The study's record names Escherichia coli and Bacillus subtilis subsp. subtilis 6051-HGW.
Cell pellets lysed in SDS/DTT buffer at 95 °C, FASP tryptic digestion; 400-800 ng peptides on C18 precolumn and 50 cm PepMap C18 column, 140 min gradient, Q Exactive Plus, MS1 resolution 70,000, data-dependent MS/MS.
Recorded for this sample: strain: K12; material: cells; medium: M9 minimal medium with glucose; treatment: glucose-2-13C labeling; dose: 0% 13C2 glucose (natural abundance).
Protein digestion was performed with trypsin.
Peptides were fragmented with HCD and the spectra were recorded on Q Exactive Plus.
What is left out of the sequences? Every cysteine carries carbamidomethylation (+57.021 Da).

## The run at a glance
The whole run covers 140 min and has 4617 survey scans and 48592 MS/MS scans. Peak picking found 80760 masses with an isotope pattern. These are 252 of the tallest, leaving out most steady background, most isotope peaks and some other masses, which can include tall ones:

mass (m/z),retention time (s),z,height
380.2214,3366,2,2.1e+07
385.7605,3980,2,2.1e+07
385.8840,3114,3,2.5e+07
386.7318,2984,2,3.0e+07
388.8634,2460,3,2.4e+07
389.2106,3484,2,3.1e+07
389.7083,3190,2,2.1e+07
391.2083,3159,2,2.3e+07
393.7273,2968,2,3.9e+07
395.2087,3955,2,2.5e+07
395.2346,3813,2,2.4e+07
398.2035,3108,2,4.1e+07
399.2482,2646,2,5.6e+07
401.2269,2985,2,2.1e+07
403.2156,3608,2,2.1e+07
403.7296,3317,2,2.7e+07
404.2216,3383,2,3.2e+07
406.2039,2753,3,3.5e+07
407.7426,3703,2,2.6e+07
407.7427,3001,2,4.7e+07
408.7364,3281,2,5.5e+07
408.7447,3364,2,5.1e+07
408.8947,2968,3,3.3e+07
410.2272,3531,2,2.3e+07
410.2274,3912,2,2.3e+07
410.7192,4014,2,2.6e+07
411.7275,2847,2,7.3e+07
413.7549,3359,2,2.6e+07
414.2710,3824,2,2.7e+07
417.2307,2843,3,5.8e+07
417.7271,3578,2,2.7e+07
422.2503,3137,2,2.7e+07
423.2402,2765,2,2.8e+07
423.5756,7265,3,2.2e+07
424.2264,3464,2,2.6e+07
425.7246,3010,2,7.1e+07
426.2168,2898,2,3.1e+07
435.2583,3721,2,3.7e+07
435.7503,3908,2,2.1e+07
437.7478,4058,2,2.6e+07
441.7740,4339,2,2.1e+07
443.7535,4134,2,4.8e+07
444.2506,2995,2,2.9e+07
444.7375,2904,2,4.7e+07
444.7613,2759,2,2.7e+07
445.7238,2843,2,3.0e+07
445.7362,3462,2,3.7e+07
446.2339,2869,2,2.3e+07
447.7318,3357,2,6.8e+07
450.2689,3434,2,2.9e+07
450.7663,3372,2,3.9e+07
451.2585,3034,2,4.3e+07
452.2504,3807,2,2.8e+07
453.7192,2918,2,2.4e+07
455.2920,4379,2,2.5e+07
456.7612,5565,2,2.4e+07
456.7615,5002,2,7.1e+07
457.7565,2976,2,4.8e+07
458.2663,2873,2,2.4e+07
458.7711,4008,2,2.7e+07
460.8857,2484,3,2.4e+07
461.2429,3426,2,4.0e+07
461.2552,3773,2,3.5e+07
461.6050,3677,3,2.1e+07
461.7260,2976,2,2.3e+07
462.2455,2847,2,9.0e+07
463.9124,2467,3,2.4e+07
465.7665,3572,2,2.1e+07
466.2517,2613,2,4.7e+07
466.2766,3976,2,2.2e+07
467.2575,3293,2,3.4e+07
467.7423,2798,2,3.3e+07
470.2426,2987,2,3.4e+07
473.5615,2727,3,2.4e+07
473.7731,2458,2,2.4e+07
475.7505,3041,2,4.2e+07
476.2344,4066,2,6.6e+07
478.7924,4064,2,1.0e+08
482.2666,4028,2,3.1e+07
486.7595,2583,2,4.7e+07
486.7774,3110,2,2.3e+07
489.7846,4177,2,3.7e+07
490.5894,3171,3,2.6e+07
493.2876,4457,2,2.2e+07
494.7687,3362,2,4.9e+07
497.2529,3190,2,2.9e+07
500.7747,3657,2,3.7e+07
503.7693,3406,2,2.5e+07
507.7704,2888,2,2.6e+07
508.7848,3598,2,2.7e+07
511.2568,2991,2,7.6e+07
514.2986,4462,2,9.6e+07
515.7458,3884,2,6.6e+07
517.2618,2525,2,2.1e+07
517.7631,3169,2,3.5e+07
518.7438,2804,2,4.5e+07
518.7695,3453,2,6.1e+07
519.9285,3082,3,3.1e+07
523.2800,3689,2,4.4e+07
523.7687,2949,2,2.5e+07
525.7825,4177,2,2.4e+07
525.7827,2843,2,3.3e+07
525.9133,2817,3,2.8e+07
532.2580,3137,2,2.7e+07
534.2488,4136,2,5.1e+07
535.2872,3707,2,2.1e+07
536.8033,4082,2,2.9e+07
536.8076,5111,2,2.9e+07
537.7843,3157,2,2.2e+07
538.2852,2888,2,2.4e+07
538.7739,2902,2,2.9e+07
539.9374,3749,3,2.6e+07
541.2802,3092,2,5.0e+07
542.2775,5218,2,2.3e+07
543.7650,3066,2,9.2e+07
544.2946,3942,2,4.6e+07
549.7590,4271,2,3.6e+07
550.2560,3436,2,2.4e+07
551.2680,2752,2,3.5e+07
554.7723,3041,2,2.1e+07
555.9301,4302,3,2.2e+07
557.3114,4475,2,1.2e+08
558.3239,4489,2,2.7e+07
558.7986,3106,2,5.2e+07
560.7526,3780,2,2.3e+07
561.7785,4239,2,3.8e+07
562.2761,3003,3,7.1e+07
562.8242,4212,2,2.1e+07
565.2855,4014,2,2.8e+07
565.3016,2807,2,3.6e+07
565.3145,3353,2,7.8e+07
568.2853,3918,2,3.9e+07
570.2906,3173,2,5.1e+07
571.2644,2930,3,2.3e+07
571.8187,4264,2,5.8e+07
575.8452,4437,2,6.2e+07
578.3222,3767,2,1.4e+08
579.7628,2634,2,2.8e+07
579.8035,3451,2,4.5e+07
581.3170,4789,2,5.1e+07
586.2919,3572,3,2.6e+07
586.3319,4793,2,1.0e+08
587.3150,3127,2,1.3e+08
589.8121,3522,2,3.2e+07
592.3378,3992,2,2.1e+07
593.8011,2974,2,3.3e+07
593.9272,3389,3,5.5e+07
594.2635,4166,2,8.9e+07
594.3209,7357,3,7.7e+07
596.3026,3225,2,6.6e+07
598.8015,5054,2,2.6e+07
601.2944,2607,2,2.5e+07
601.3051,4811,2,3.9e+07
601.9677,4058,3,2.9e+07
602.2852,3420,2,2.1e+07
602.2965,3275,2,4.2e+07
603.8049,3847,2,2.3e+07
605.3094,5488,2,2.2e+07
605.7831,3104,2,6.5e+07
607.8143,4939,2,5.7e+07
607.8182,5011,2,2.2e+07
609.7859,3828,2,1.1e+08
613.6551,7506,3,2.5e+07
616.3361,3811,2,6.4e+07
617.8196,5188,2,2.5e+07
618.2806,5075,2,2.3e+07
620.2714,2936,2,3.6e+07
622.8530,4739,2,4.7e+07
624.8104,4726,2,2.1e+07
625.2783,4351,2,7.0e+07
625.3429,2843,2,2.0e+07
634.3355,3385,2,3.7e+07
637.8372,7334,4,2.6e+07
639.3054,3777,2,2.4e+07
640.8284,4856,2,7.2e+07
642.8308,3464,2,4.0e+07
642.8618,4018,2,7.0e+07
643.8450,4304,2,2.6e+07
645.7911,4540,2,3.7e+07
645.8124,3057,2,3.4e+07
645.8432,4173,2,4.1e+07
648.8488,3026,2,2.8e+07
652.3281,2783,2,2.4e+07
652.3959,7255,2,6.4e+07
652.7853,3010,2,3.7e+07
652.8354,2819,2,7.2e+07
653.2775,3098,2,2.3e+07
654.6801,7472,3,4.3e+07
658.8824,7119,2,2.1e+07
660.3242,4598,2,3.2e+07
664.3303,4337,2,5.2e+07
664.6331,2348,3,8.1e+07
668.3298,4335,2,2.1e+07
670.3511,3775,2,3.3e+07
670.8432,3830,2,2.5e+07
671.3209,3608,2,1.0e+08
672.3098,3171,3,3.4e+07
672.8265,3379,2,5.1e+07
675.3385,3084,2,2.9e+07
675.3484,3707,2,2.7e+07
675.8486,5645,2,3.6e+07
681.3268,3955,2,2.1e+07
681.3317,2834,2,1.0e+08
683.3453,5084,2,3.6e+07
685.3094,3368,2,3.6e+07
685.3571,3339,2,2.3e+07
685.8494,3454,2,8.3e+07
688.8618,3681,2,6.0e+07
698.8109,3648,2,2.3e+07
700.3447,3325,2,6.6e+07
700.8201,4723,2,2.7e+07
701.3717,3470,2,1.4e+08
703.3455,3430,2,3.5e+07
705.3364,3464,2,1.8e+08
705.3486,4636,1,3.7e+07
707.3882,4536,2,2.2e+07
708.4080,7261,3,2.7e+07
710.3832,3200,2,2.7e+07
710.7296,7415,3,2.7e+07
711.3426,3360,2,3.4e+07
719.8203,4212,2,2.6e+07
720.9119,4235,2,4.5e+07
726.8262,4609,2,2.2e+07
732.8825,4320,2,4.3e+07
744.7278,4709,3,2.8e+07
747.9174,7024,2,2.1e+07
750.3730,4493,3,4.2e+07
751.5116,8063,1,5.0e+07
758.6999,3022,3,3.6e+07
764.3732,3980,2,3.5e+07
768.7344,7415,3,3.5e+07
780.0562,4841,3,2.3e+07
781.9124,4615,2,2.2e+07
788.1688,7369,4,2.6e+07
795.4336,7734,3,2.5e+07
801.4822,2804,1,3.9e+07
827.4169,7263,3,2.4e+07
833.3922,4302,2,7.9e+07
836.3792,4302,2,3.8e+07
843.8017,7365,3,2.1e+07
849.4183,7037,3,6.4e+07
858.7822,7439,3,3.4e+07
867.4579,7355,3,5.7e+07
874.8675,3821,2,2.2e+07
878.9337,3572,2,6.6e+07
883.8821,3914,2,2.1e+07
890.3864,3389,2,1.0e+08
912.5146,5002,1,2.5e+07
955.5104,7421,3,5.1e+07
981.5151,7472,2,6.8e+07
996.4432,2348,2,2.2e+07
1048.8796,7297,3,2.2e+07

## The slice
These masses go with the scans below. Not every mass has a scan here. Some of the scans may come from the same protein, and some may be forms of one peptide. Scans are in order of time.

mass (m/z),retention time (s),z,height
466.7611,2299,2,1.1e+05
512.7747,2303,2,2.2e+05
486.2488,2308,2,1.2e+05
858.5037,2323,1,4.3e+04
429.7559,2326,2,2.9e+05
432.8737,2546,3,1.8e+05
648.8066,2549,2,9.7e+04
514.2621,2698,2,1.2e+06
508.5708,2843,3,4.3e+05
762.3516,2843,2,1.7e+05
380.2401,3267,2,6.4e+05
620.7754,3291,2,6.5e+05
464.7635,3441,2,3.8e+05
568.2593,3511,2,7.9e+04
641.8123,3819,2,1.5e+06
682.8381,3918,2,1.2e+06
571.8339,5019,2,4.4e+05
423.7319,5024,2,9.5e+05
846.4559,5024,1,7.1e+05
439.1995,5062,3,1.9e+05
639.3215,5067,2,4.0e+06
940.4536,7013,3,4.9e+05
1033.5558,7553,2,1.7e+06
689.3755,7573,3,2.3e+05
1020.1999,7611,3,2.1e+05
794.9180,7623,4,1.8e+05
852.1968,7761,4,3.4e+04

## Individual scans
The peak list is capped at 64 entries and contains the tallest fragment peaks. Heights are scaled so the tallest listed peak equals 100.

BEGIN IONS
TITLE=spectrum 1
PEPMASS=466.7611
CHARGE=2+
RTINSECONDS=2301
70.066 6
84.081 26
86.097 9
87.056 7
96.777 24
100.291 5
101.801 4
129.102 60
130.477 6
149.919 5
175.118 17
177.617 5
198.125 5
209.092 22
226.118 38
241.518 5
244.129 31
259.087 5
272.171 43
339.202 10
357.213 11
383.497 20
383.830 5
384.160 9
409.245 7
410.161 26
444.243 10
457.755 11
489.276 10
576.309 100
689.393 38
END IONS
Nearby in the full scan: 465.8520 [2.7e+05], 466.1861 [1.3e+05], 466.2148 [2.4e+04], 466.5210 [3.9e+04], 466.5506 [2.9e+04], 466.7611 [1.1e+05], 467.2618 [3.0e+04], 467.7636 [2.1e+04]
Likeliest peptide: DKISAAATR 99%
Protein: Pyridoxal phosphate homeostasis protein (yggS, P67082)
Peak identities:
576.309  y6
226.118  b2-H2O
689.393  y7
244.129  b2
84.081  imm. K-NH3
175.118  y1
357.213  b3
457.755  precursor-H2O++
489.276  y5
444.243  b4
339.202  b3-H2O
86.097  imm. L/I
409.245  y8++

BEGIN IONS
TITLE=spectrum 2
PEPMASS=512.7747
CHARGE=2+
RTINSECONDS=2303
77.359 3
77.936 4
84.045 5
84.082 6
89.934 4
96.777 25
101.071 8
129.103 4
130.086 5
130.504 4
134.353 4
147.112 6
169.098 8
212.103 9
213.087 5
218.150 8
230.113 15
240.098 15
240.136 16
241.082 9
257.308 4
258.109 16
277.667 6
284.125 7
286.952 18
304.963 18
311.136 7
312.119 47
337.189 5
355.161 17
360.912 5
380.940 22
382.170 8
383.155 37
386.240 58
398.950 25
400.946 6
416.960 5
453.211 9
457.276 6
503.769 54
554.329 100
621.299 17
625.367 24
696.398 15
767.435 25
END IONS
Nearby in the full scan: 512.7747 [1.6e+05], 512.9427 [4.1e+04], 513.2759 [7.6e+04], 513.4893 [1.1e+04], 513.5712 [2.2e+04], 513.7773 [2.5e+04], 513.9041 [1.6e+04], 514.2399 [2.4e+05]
Likeliest peptide: QEAAAPAPAAK 99%
Protein: Dihydrolipoyllysine-residue acetyltransferase component of pyruvate dehydrogenase complex (aceF, P06959)
Peak identities:
554.329  y6
386.240  y4
503.769  precursor-H2O++
312.119  b3-NH3
383.155  b4-NH3
767.435  y9
625.367  y7
621.299  b7-H2O
258.109  b2
240.136  internal AAP
230.113  a2
696.398  y8
240.098  b2-H2O
241.082  b2-NH3
453.211  b5-H2O
382.170  b4-H2O
218.150  y2
101.071  a1
169.098  internal AP
311.136  b3-H2O
147.112  y1
457.276  y5
84.082  imm. K-NH3
277.667  y6++
130.086  y1-NH3
84.045  imm. E-H2O
337.189  internal APAP
129.103  y1-H2O

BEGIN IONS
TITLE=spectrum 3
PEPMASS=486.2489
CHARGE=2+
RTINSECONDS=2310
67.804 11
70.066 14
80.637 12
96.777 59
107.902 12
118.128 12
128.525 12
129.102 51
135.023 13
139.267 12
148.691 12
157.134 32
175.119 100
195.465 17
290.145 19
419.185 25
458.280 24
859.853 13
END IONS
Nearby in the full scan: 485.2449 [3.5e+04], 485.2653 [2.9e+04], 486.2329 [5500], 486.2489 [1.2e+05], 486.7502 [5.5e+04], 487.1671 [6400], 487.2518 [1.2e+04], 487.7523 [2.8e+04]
Likeliest peptide: none found

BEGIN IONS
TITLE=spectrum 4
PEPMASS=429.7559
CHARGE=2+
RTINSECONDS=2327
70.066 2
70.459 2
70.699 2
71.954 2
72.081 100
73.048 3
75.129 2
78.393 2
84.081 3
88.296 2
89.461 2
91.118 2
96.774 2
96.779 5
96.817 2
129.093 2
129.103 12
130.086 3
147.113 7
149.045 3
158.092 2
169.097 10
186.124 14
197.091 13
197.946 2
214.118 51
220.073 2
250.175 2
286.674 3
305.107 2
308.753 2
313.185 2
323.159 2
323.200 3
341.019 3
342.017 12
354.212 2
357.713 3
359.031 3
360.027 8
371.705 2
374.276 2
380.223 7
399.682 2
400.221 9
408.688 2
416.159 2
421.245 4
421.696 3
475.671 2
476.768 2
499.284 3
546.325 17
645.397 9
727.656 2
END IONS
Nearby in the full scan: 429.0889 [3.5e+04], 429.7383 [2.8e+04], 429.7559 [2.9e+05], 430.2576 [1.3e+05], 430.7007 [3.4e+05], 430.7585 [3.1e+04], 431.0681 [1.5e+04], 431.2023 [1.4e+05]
Likeliest peptide: VNVGDKVK 99%
Protein: Dihydrolipoyllysine-residue acetyltransferase component of pyruvate dehydrogenase complex (aceF, P06959)
Peak identities:
72.081  imm. V
214.118  b2
546.325  y5
186.124  a2
197.091  b2-NH3
129.103  y1-H2O
645.397  y6
400.221  internal VGDK
147.113  y1
380.223  y7++
421.245  precursor-NH3++
84.081  imm. K-NH3
323.200  y6++
130.086  y1-NH3
371.705  y7-NH3++
313.185  b3
374.276  y3

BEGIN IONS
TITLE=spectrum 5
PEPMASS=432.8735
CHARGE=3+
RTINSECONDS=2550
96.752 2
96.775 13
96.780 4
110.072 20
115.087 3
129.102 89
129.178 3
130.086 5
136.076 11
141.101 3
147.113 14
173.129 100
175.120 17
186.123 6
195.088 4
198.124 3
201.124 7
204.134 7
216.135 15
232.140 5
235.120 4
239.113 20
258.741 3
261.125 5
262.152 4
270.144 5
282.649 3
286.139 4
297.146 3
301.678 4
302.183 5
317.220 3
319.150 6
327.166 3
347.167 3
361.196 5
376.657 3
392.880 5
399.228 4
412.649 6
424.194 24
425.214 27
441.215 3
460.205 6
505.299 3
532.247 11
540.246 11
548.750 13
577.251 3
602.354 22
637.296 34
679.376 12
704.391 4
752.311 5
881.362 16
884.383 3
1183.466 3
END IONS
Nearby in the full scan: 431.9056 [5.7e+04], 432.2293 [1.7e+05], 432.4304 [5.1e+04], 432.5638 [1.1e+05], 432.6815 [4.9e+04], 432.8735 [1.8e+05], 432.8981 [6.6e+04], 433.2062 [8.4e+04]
Likeliest peptide: SLSKEDPDYSR 99%
Protein: Putative transposon gamma-delta 80.3 kDa protein (tnpX, Q00042)
Peak identities:
173.129  a2
637.296  y5
425.214  y3
175.120  y1
881.362  y7
216.135  internal SK
548.750  y9++
540.246  y4
136.076  imm. Y
201.124  b2
319.150  y5++
460.205  internal SKED
270.144  b3-H2O
752.311  y6
262.152  y2
399.228  b4-NH3
198.124  internal SK-H2O
Probable second peptide in the scan: THGQPATPSTIGK [z=3] - y1 147.113, y2 204.134, b2 239.113, y3 317.220, b4 424.194, y5 505.299, y6 602.354

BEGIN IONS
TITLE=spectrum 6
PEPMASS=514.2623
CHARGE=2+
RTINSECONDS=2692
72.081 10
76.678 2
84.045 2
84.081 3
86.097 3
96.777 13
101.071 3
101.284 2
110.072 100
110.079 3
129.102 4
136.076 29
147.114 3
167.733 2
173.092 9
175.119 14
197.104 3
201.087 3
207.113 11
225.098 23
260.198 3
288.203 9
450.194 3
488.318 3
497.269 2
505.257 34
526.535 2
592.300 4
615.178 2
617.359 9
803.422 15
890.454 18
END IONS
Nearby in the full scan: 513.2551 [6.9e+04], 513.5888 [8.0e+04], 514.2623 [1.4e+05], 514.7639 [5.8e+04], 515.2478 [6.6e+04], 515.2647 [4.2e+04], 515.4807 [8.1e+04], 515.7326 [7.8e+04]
Likeliest peptide: HSADEITVR 99%
Protein: FMN-dependent NADH:quinone oxidoreductase (azoR, P41407)
Peak identities:
110.072  imm. H
505.257  precursor-H2O++
225.098  b2
890.454  y8
803.422  y7
175.119  y1
72.081  imm. V
617.359  y5
86.097  imm. L/I
197.104  a2
488.318  y4
84.045  imm. E-H2O

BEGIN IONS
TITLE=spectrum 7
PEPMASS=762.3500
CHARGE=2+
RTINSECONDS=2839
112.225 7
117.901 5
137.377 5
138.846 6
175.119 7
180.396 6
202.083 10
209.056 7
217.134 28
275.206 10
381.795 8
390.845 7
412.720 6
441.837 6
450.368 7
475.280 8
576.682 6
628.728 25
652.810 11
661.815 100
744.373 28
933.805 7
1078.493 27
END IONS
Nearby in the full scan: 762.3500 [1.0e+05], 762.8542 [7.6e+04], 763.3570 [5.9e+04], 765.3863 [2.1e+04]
Likeliest peptide: SNPFGDTTAENDKK 60%
Protein: Putative transposon gamma-delta 80.3 kDa protein (tnpX, Q00042), if the peptide is right
Peak identities:
661.815  y12++
1078.493  y10
652.810  y12-H2O++
275.206  y2
202.083  b2

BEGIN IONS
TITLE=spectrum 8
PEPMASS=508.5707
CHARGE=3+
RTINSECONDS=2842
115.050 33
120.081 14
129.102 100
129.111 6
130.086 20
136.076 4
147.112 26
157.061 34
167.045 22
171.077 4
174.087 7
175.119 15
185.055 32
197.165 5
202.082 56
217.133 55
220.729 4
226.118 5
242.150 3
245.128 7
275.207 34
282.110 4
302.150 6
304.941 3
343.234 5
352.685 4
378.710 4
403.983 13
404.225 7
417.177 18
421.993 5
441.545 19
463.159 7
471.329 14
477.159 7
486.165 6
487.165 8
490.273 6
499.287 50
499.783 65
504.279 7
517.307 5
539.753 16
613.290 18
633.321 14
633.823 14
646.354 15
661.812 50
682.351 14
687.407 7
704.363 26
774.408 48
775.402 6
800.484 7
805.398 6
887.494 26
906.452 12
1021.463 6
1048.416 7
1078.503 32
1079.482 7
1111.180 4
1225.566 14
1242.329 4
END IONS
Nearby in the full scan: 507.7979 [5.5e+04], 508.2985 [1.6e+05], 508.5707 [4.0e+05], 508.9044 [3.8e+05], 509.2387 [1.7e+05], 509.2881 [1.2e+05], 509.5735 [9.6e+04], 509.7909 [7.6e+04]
Likeliest peptide: SNPFGDTTAENDKK 99%
Protein: Putative transposon gamma-delta 80.3 kDa protein (tnpX, Q00042)
Peak identities:
129.102  y1-H2O
202.082  b2
661.812  y12++
275.207  y2
1078.503  y10
185.055  b2-NH3
704.363  y6
147.112  y1
130.086  y1-NH3
441.545  y12+++
613.290  y11++
417.177  internal PFGD
539.753  y10++
1225.566  y11
120.081  imm. F
633.321  y5
906.452  y8
504.279  y4
174.087  a2
1021.463  y9
805.398  y7
302.150  internal PFG
282.110  b3-NH3
352.685  y6++
Probable second peptide in the scan: KLQELGATR [z=2] - y1 175.119, y4 404.225, b4 499.287, y5 517.307, y6 646.354, y7 774.408, y8 887.494

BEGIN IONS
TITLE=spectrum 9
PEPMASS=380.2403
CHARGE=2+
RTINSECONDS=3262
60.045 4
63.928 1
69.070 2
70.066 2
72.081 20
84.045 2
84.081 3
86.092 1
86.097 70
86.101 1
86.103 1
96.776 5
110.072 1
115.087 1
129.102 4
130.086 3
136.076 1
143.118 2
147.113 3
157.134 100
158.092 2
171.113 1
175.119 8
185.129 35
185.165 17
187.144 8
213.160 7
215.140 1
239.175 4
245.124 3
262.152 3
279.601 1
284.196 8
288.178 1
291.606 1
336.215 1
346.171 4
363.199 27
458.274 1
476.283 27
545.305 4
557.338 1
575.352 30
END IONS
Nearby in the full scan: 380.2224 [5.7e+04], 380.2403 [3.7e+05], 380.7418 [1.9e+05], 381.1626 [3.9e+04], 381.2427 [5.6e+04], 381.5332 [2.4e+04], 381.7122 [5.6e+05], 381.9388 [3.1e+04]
Likeliest peptide: AIVITSR 99%
Protein: FMN-dependent NADH:quinone oxidoreductase (azoR, P41407)
Peak identities:
157.134  a2
86.097  imm. L/I
185.129  b2
575.352  y5
476.283  y4
363.199  y3
72.081  imm. V
185.165  internal IV-CO
187.144  internal IT-CO
175.119  y1
284.196  b3
213.160  internal IV
346.171  y3-NH3
60.045  imm. S
245.124  y2-NH3
262.152  y2
158.092  y1-NH3
288.178  y5++
557.338  y5-H2O
215.140  internal IT
458.274  y4-H2O

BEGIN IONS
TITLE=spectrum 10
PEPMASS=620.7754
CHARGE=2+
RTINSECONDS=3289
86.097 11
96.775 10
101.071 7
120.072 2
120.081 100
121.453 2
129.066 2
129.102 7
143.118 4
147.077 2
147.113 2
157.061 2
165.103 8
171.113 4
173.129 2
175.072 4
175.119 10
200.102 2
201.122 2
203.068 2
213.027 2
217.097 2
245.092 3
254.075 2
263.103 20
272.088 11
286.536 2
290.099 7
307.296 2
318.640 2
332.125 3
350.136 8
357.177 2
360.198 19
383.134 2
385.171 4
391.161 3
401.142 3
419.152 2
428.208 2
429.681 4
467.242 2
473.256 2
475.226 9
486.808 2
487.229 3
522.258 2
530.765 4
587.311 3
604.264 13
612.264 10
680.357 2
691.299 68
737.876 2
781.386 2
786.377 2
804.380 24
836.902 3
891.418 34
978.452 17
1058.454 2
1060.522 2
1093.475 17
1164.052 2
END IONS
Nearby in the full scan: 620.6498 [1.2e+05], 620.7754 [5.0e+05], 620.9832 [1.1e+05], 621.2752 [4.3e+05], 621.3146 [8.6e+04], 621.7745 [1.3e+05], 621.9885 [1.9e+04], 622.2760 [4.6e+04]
Likeliest peptide: FN[Deamidated]SSLSEDGQR 99%
Protein: Dihydrolipoyllysine-residue acetyltransferase component of pyruvate dehydrogenase complex (aceF, P06959)
Peak identities:
120.081  imm. F
691.299  y6
891.418  y8
804.380  y7
263.103  b2
360.198  y3
978.452  y9
1093.475  y10
604.264  y5
86.097  imm. L/I
272.088  internal N[Deamidated]SS-H2O
175.119  y1
612.264  precursor-NH3++
475.226  y4
350.136  b3
290.099  internal N[Deamidated]SS
101.071  imm. Q
175.072  internal SS
332.125  b3-H2O
245.092  b2-H2O
201.122  internal SL
173.129  internal SL-CO
203.068  internal N[Deamidated]S
419.152  b4-H2O
786.377  y7-H2O
157.061  internal SS-H2O
147.077  internal SS-CO

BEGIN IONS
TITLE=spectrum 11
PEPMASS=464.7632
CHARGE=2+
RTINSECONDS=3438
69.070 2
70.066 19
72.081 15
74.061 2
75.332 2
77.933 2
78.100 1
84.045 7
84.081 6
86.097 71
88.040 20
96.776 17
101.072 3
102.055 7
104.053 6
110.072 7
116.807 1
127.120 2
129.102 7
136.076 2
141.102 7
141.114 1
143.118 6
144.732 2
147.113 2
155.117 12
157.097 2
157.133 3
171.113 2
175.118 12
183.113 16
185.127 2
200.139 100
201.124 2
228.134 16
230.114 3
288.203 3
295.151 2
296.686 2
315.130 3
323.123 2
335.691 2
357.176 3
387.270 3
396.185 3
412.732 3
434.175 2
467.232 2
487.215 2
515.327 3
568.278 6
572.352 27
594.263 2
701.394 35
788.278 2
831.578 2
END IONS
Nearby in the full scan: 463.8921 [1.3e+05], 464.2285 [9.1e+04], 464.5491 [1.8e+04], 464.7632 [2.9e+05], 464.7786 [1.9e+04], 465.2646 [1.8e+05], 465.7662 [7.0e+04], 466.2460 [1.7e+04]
Likeliest peptide: NIEGQVIR 99%
Protein: Putative transposon gamma-delta 80.3 kDa protein (tnpX, Q00042)
Peak identities:
200.139  a2
86.097  imm. L/I
701.394  y6
572.352  y5
228.134  b2
72.081  imm. V
175.118  y1
84.045  imm. E-H2O
102.055  imm. E
387.270  y3
288.203  y2
357.176  b3
101.072  imm. Q
515.327  y4
315.130  internal EGQ
396.185  b4-H2O

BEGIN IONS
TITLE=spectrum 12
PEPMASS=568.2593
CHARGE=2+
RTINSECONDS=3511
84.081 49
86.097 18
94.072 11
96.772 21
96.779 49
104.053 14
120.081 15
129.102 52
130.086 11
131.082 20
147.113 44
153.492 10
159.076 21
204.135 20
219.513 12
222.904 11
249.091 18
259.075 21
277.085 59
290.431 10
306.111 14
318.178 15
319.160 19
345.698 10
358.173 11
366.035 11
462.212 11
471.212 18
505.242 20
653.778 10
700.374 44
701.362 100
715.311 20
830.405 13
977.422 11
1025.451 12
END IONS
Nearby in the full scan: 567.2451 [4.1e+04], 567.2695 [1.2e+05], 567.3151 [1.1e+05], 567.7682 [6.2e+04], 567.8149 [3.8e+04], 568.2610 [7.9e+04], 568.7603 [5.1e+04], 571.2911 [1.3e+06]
Likeliest peptide: SAM[Oxidation]EPVWN[Deamidated]GK 95%
Protein: Dihydrolipoyllysine-residue acetyltransferase component of pyruvate dehydrogenase complex (aceF, P06959)
Peak identities:
701.362  y6
129.102  y1-H2O
84.081  imm. K-NH3
147.113  y1
159.076  b2
505.242  y4
204.135  y2
131.082  a2
319.160  y3
104.053  imm. M
306.111  b3
830.405  y7
130.086  y1-NH3
977.422  y8

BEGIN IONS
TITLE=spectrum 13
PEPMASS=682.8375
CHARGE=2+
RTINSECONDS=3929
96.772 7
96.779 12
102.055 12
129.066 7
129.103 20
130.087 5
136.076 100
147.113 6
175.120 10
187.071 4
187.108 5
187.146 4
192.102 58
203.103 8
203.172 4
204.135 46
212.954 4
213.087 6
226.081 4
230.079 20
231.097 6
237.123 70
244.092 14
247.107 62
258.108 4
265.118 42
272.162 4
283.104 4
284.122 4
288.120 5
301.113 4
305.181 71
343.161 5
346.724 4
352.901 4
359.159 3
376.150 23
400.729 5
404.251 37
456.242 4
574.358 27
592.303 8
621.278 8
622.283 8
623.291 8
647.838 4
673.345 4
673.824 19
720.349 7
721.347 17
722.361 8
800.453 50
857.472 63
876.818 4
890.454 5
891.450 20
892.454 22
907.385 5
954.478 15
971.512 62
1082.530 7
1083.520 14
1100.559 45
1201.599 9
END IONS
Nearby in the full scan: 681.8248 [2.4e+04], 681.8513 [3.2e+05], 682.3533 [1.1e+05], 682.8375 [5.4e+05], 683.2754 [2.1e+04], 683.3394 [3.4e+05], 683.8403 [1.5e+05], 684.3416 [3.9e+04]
Likeliest peptide: YTENGPEGLVTGK 99%
Protein: FMN-dependent NADH:quinone oxidoreductase (azoR, P41407)
Peak identities:
136.076  imm. Y
305.181  y3
237.123  a2
857.472  y9
971.512  y10
247.107  b2-H2O
800.453  y8
204.135  y2
1100.559  y11
265.118  b2
404.251  y4
574.358  y6
376.150  b3-H2O
129.103  y1-H2O
954.478  y10-NH3
1083.520  y11-NH3
244.092  internal EN
102.055  imm. E
1201.599  y12
203.103  internal TE-CO
592.303  y12-H2O++
231.097  internal TE
147.113  y1
213.087  internal TE-H2O
400.729  y8++
130.087  y1-NH3
187.108  y2-NH3
187.071  internal EG
226.081  internal EN-H2O
284.122  internal GPE
283.104  internal ENG-H2O
301.113  internal ENG
Probable second peptide in the scan: AGETLGIVGESGSGK [z=2] - b2 129.066, b3 258.108, b4 359.159, y8 720.349, y10 890.454

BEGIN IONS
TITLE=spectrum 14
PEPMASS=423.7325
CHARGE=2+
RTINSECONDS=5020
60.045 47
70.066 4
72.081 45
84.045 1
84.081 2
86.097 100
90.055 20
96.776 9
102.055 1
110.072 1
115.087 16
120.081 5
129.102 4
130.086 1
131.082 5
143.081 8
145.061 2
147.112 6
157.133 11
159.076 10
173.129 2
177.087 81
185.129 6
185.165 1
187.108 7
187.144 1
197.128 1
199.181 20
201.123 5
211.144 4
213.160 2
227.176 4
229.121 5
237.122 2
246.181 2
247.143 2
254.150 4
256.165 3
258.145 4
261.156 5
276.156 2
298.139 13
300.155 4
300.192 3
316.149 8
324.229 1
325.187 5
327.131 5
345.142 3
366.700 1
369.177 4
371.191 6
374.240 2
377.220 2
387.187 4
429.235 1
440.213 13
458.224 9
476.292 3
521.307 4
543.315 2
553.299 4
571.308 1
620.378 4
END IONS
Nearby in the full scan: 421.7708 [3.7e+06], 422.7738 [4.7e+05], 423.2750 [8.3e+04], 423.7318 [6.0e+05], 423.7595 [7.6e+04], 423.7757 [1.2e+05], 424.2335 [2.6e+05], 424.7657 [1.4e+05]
Likeliest peptide: AAIDSIVSA 99%
Protein: FMN-dependent NADH:quinone oxidoreductase (azoR, P41407)
Peak identities:
86.097  imm. L/I
177.087  y2
60.045  imm. S
72.081  imm. V
90.055  y1
115.087  a2
298.139  internal IDS-H2O
440.213  b5-H2O
157.133  internal AI-CO
159.076  y2-H2O
458.224  b5
143.081  b2
316.149  internal IDS
187.108  internal VS
371.191  b4
185.129  internal AI
201.123  internal SI
553.299  b6-H2O
258.145  y3-H2O
300.155  internal AID
387.187  internal AIDS
300.192  internal SIV
256.165  b3
276.156  y3
173.129  internal SI-CO
543.315  a6
213.160  internal IV
571.308  b6
429.235  internal IDSI
185.165  internal IV-CO

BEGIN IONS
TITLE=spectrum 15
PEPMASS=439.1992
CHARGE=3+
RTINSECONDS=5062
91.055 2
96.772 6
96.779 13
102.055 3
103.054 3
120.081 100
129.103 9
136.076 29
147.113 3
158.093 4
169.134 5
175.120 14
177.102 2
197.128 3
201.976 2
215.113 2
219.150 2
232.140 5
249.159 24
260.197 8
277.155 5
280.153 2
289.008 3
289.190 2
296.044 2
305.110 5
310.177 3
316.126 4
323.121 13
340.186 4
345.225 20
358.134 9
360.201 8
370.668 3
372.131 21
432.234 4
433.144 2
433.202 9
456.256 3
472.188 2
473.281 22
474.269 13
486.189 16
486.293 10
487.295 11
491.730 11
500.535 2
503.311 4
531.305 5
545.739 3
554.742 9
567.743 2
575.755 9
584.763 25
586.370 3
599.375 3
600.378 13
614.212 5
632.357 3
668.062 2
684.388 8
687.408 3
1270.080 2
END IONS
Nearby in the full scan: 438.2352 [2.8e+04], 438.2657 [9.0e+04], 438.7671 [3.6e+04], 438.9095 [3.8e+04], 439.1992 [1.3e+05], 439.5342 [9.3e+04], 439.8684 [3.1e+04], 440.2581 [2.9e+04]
Likeliest peptide: FGEIEEVELGR with a calcium ion in place of two protons (+37.947 Da); the site is not settled 90%
Protein: Dihydrolipoyllysine-residue acetyltransferase component of pyruvate dehydrogenase complex (aceF, P06959)
Peak identities:
120.081  imm. F
584.763  y10++
345.225  y3
175.120  y1
474.269  y4
491.730  y8++
575.755  y10-H2O++
433.202  precursor-H2O+++
232.140  y2
158.093  y1-NH3
456.256  y4-H2O
370.668  y6++
102.055  imm. E
215.113  y2-NH3
177.102  a2

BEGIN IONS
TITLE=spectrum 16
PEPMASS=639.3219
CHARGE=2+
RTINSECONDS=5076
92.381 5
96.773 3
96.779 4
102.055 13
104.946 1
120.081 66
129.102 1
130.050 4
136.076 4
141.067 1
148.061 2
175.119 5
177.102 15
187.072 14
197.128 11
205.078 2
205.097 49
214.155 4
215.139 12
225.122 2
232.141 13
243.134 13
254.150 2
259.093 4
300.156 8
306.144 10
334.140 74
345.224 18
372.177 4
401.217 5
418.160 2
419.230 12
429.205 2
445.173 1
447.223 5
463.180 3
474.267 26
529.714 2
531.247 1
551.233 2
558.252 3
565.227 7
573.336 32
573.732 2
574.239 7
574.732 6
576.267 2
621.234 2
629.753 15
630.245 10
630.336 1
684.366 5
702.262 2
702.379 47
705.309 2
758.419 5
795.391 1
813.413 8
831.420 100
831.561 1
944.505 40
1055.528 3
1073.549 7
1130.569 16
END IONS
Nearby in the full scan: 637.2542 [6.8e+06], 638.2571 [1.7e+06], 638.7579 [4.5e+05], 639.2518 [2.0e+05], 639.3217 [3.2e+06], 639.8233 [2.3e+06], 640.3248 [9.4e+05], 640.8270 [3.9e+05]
Against scan 15, this peptide measures about 37.95 Da lighter. Shared peaks include scan 15's y1, y2, y3 and y4.
Likeliest peptide: FGEIEEVELGR 99%
Protein: Dihydrolipoyllysine-residue acetyltransferase component of pyruvate dehydrogenase complex (aceF, P06959)
Peak identities:
831.420  y7
334.140  b3
120.081  imm. F
205.097  b2
702.379  y6
944.505  y8
573.336  y5
474.267  y4
345.224  y3
1130.569  y10
177.102  a2
187.072  internal GE
102.055  imm. E
232.141  y2
243.134  internal EI
215.139  internal EI-CO
419.230  a4
306.144  a3
300.156  internal GEI
813.413  y7-H2O
1073.549  y9
175.119  y1
684.366  y6-H2O
447.223  b4
259.093  internal EE
372.177  internal EIE
1055.528  y9-H2O
558.252  b5-H2O
705.309  b6
225.122  internal EI-H2O
576.267  b5

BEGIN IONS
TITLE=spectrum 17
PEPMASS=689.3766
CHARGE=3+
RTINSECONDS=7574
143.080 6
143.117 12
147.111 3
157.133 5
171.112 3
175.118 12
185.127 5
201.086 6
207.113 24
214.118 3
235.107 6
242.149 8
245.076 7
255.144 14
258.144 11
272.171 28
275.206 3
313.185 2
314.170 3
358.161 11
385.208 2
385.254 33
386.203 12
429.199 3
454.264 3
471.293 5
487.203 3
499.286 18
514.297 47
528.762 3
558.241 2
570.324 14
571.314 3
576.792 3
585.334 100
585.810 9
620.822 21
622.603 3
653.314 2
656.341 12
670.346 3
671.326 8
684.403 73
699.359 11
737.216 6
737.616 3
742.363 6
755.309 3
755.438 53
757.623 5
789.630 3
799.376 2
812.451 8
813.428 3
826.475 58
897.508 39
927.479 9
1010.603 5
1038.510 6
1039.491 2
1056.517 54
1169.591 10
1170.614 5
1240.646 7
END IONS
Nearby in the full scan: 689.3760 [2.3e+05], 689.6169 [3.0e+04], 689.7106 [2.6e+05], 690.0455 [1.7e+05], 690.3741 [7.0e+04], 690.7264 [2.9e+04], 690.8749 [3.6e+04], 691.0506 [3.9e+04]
Likeliest peptide: SGIQLAELDELAAAVAELPR 99%
Protein: Pyridoxal phosphate homeostasis protein (yggS, P67082)
Peak identities:
585.334  y5
684.403  y6
826.475  y8
1056.517  b10
755.438  y7
514.297  y4
897.508  y9
385.254  y3
272.171  y2
499.286  b5
255.144  y2-NH3
570.324  b6
143.117  internal GI-CO
386.203  b4
175.118  y1
358.161  internal ELD
699.359  b7
258.144  b3
927.479  b9
812.451  b8
242.149  internal IQ
245.076  internal DE
1240.646  b12
1038.510  b10-H2O
201.086  internal AE
143.080  internal AA
1010.603  y10
185.127  internal LA
157.133  internal LA-CO
471.293  a5
487.203  internal ELDE
314.170  internal LAE
214.118  internal AAA
171.112  internal GI
429.199  internal AELD
385.208  internal ELAA
1039.491  b10-NH3
313.185  internal QLA

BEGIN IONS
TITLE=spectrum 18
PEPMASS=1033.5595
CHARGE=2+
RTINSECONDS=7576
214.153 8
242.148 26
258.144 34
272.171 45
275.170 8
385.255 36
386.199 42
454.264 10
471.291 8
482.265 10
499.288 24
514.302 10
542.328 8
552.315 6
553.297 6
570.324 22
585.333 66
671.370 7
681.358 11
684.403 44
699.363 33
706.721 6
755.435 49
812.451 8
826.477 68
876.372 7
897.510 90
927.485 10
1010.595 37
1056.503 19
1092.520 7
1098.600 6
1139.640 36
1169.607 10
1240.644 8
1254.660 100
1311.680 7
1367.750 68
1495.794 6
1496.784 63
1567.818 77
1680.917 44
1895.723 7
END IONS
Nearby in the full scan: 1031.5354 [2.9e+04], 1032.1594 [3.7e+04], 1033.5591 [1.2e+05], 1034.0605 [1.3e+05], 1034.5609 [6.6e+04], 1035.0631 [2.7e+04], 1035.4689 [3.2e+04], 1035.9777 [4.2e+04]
Same neutral mass as scan 17, in a different charge state and at about the same time. Shared peaks include scan 17's y3, y4, y5, y6, y7, y8, y9 and y10.
Likeliest peptide: SGIQLAELDELAAAVAELPR 99%
Protein: Pyridoxal phosphate homeostasis protein (yggS, P67082)
Peak identities:
1254.660  y12
897.510  y9
1567.818  y15
826.477  y8
1367.750  y13
585.333  y5
1496.784  y14
755.435  y7
272.171  y2
684.403  y6
1680.917  y16
386.199  b4
1010.595  y10
1139.640  y11
385.255  y3
258.144  b3
699.363  b7
242.148  internal IQ
499.288  b5
570.324  b6
1056.503  b10
681.358  b7-H2O
927.485  b9
514.302  y4
1169.607  b11
482.265  b5-NH3
812.451  b8
214.153  internal IQ-CO
471.291  a5
1240.644  b12
542.328  a6
1311.680  b13
671.370  a7
552.315  b6-H2O
553.297  b6-NH3

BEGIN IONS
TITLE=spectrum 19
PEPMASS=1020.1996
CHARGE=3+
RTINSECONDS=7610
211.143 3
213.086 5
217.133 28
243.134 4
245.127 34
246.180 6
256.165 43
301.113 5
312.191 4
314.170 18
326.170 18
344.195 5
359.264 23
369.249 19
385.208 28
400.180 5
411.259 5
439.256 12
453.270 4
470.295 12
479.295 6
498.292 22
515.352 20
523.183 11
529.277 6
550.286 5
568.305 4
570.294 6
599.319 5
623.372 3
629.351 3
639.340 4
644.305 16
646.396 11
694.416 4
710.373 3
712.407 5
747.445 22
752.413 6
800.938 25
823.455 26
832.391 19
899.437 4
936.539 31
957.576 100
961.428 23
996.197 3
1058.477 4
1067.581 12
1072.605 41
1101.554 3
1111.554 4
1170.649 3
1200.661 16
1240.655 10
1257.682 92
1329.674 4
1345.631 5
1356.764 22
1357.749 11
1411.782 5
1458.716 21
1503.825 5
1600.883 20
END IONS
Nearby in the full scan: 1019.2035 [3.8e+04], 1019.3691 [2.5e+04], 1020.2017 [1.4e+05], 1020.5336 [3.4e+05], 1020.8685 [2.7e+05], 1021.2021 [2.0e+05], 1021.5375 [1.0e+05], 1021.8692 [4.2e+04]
Likeliest peptide: AIALEPDLIMFDEPFVGQDPITMGVLVK 99%
Protein: Intermembrane phospholipid transport system ATP-binding protein MlaF (mlaF, P63388)
Peak identities:
957.576  y9
1257.682  y12
256.165  b3
1072.605  y10
245.127  internal PF
936.539  b9
217.133  internal PF-CO
823.455  b8
800.938  y15++
359.264  y3
747.445  y7
498.292  b5
1356.764  y13
1458.716  b13
1600.883  y15
515.352  y5
369.249  b4
326.170  internal PDL
314.170  internal ALE
644.305  internal PFVGQD
1200.661  y11
439.256  internal PDLI
470.295  y9-H2O++
1067.581  b10
646.396  y6
523.183  internal MFDE
1240.655  y12-NH3
752.413  y14++
479.295  y9++
529.277  internal PFVGQ
570.294  internal PDLIM
246.180  y2
344.195  internal PFV
213.086  internal PD
1503.825  y14
301.113  internal GQD
599.319  internal PITMGV
400.180  internal VGQD
1329.674  b12
243.134  internal LE
312.191  internal PIT
629.351  y12++
211.143  internal PI
710.373  b7

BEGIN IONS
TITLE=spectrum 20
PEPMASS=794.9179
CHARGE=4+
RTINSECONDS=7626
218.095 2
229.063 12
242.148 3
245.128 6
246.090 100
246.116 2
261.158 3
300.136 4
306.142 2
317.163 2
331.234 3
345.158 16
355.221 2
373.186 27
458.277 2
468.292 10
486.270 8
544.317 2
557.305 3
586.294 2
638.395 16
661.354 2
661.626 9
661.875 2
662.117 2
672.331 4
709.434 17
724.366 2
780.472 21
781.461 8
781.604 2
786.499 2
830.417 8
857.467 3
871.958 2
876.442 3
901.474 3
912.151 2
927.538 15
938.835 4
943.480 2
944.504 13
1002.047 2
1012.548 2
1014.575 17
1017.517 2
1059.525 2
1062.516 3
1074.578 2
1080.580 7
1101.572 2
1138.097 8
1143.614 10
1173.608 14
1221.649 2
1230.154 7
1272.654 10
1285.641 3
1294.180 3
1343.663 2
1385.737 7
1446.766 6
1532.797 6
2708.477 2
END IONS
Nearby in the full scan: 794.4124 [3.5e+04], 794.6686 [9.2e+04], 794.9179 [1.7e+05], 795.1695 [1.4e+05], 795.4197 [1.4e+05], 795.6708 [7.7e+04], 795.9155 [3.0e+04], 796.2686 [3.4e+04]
Likeliest peptide: unidentified

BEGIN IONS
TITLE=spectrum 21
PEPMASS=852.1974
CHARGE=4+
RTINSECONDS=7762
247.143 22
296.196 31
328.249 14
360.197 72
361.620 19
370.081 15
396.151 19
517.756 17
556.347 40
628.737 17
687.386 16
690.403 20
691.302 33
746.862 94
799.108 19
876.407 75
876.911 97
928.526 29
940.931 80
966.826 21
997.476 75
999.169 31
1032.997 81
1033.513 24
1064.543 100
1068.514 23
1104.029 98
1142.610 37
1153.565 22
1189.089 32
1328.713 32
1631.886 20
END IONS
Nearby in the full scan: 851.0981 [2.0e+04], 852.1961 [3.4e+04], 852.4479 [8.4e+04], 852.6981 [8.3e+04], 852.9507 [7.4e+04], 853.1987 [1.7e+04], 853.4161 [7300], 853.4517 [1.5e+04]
Likeliest peptide: ITPVVFIMKAVAAALEQMPRFNSSLSEDGQR 90%
Protein: Dihydrolipoyllysine-residue acetyltransferase component of pyruvate dehydrogenase complex (aceF, P06959)
Peak identities:
1064.543  y29+++
1104.029  y20++
876.911  y15++ iso1
746.862  y13++
1032.997  y18++
940.931  y16++
876.407  y15++
997.476  y17++
360.197  y3
556.347  internal PVVFI
691.302  y6
1189.089  y22++
999.169  y27+++
296.196  internal PVV
1068.514  y19++
247.143  internal VF
1153.565  y21++
687.386  internal PVVFIM

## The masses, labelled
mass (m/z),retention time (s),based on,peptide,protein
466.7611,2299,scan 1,DKISAAATR,yggS
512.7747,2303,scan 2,QEAAAPAPAAK,aceF
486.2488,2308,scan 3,unknown,-
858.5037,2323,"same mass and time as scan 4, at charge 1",VNVGDKVK,aceF
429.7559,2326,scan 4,VNVGDKVK,aceF
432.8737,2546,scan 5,SLSKEDPDYSR,tnpX
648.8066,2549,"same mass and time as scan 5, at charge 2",SLSKEDPDYSR,tnpX
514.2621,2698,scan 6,HSADEITVR,azoR
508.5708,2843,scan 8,SNPFGDTTAENDKK,tnpX
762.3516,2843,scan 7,SNPFGDTTAENDKK (uncertain),"tnpX, if the peptide is right"
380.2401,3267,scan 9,AIVITSR,azoR
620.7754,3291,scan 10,FN[Deamidated]SSLSEDGQR,aceF
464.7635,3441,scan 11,NIEGQVIR,tnpX
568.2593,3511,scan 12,SAM[Oxidation]EPVWN[Deamidated]GK,aceF
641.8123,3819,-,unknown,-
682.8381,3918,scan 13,YTENGPEGLVTGK,azoR
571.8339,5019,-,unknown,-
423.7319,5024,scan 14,AAIDSIVSA,azoR
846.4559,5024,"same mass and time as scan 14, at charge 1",AAIDSIVSA,azoR
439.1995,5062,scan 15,"FGEIEEVELGR plus a calcium ion in place of two protons (+37.947 Da), site not determined",aceF
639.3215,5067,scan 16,FGEIEEVELGR,aceF
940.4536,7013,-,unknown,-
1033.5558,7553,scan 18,SGIQLAELDELAAAVAELPR,yggS
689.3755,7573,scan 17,SGIQLAELDELAAAVAELPR,yggS
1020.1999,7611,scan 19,AIALEPDLIMFDEPFVGQDPITMGVLVK,mlaF
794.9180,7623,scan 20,unknown,-
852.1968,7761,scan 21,ITPVVFIMKAVAAALEQMPRFNSSLSEDGQR,aceF

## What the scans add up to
- Scans 1, 17 and 18: 2 peptides of Pyridoxal phosphate homeostasis protein (yggS, P67082). These scans cover residues 13-21 and 138-157 of its 234 residues.
- Scans 2, 4, 10, 12, 15, 16 and 21: 6 peptides of Dihydrolipoyllysine-residue acetyltransferase component of pyruvate dehydrogenase complex (aceF, P06959). These scans cover residues 263-270, 292-302, 397-407, 457-487 and 578-587 of its 630 residues.
- Scans 5, 8 and 11: 3 peptides of Putative transposon gamma-delta 80.3 kDa protein (tnpX, Q00042). These scans cover residues 9-22 and 249-267 of its 698 residues. Scan 7 may belong here too.
- Scans 6, 9, 13 and 14: 4 peptides of FMN-dependent NADH:quinone oxidoreductase (azoR, P41407). These scans cover residues 33-41, 121-133, 135-141 and 193-201 of its 201 residues.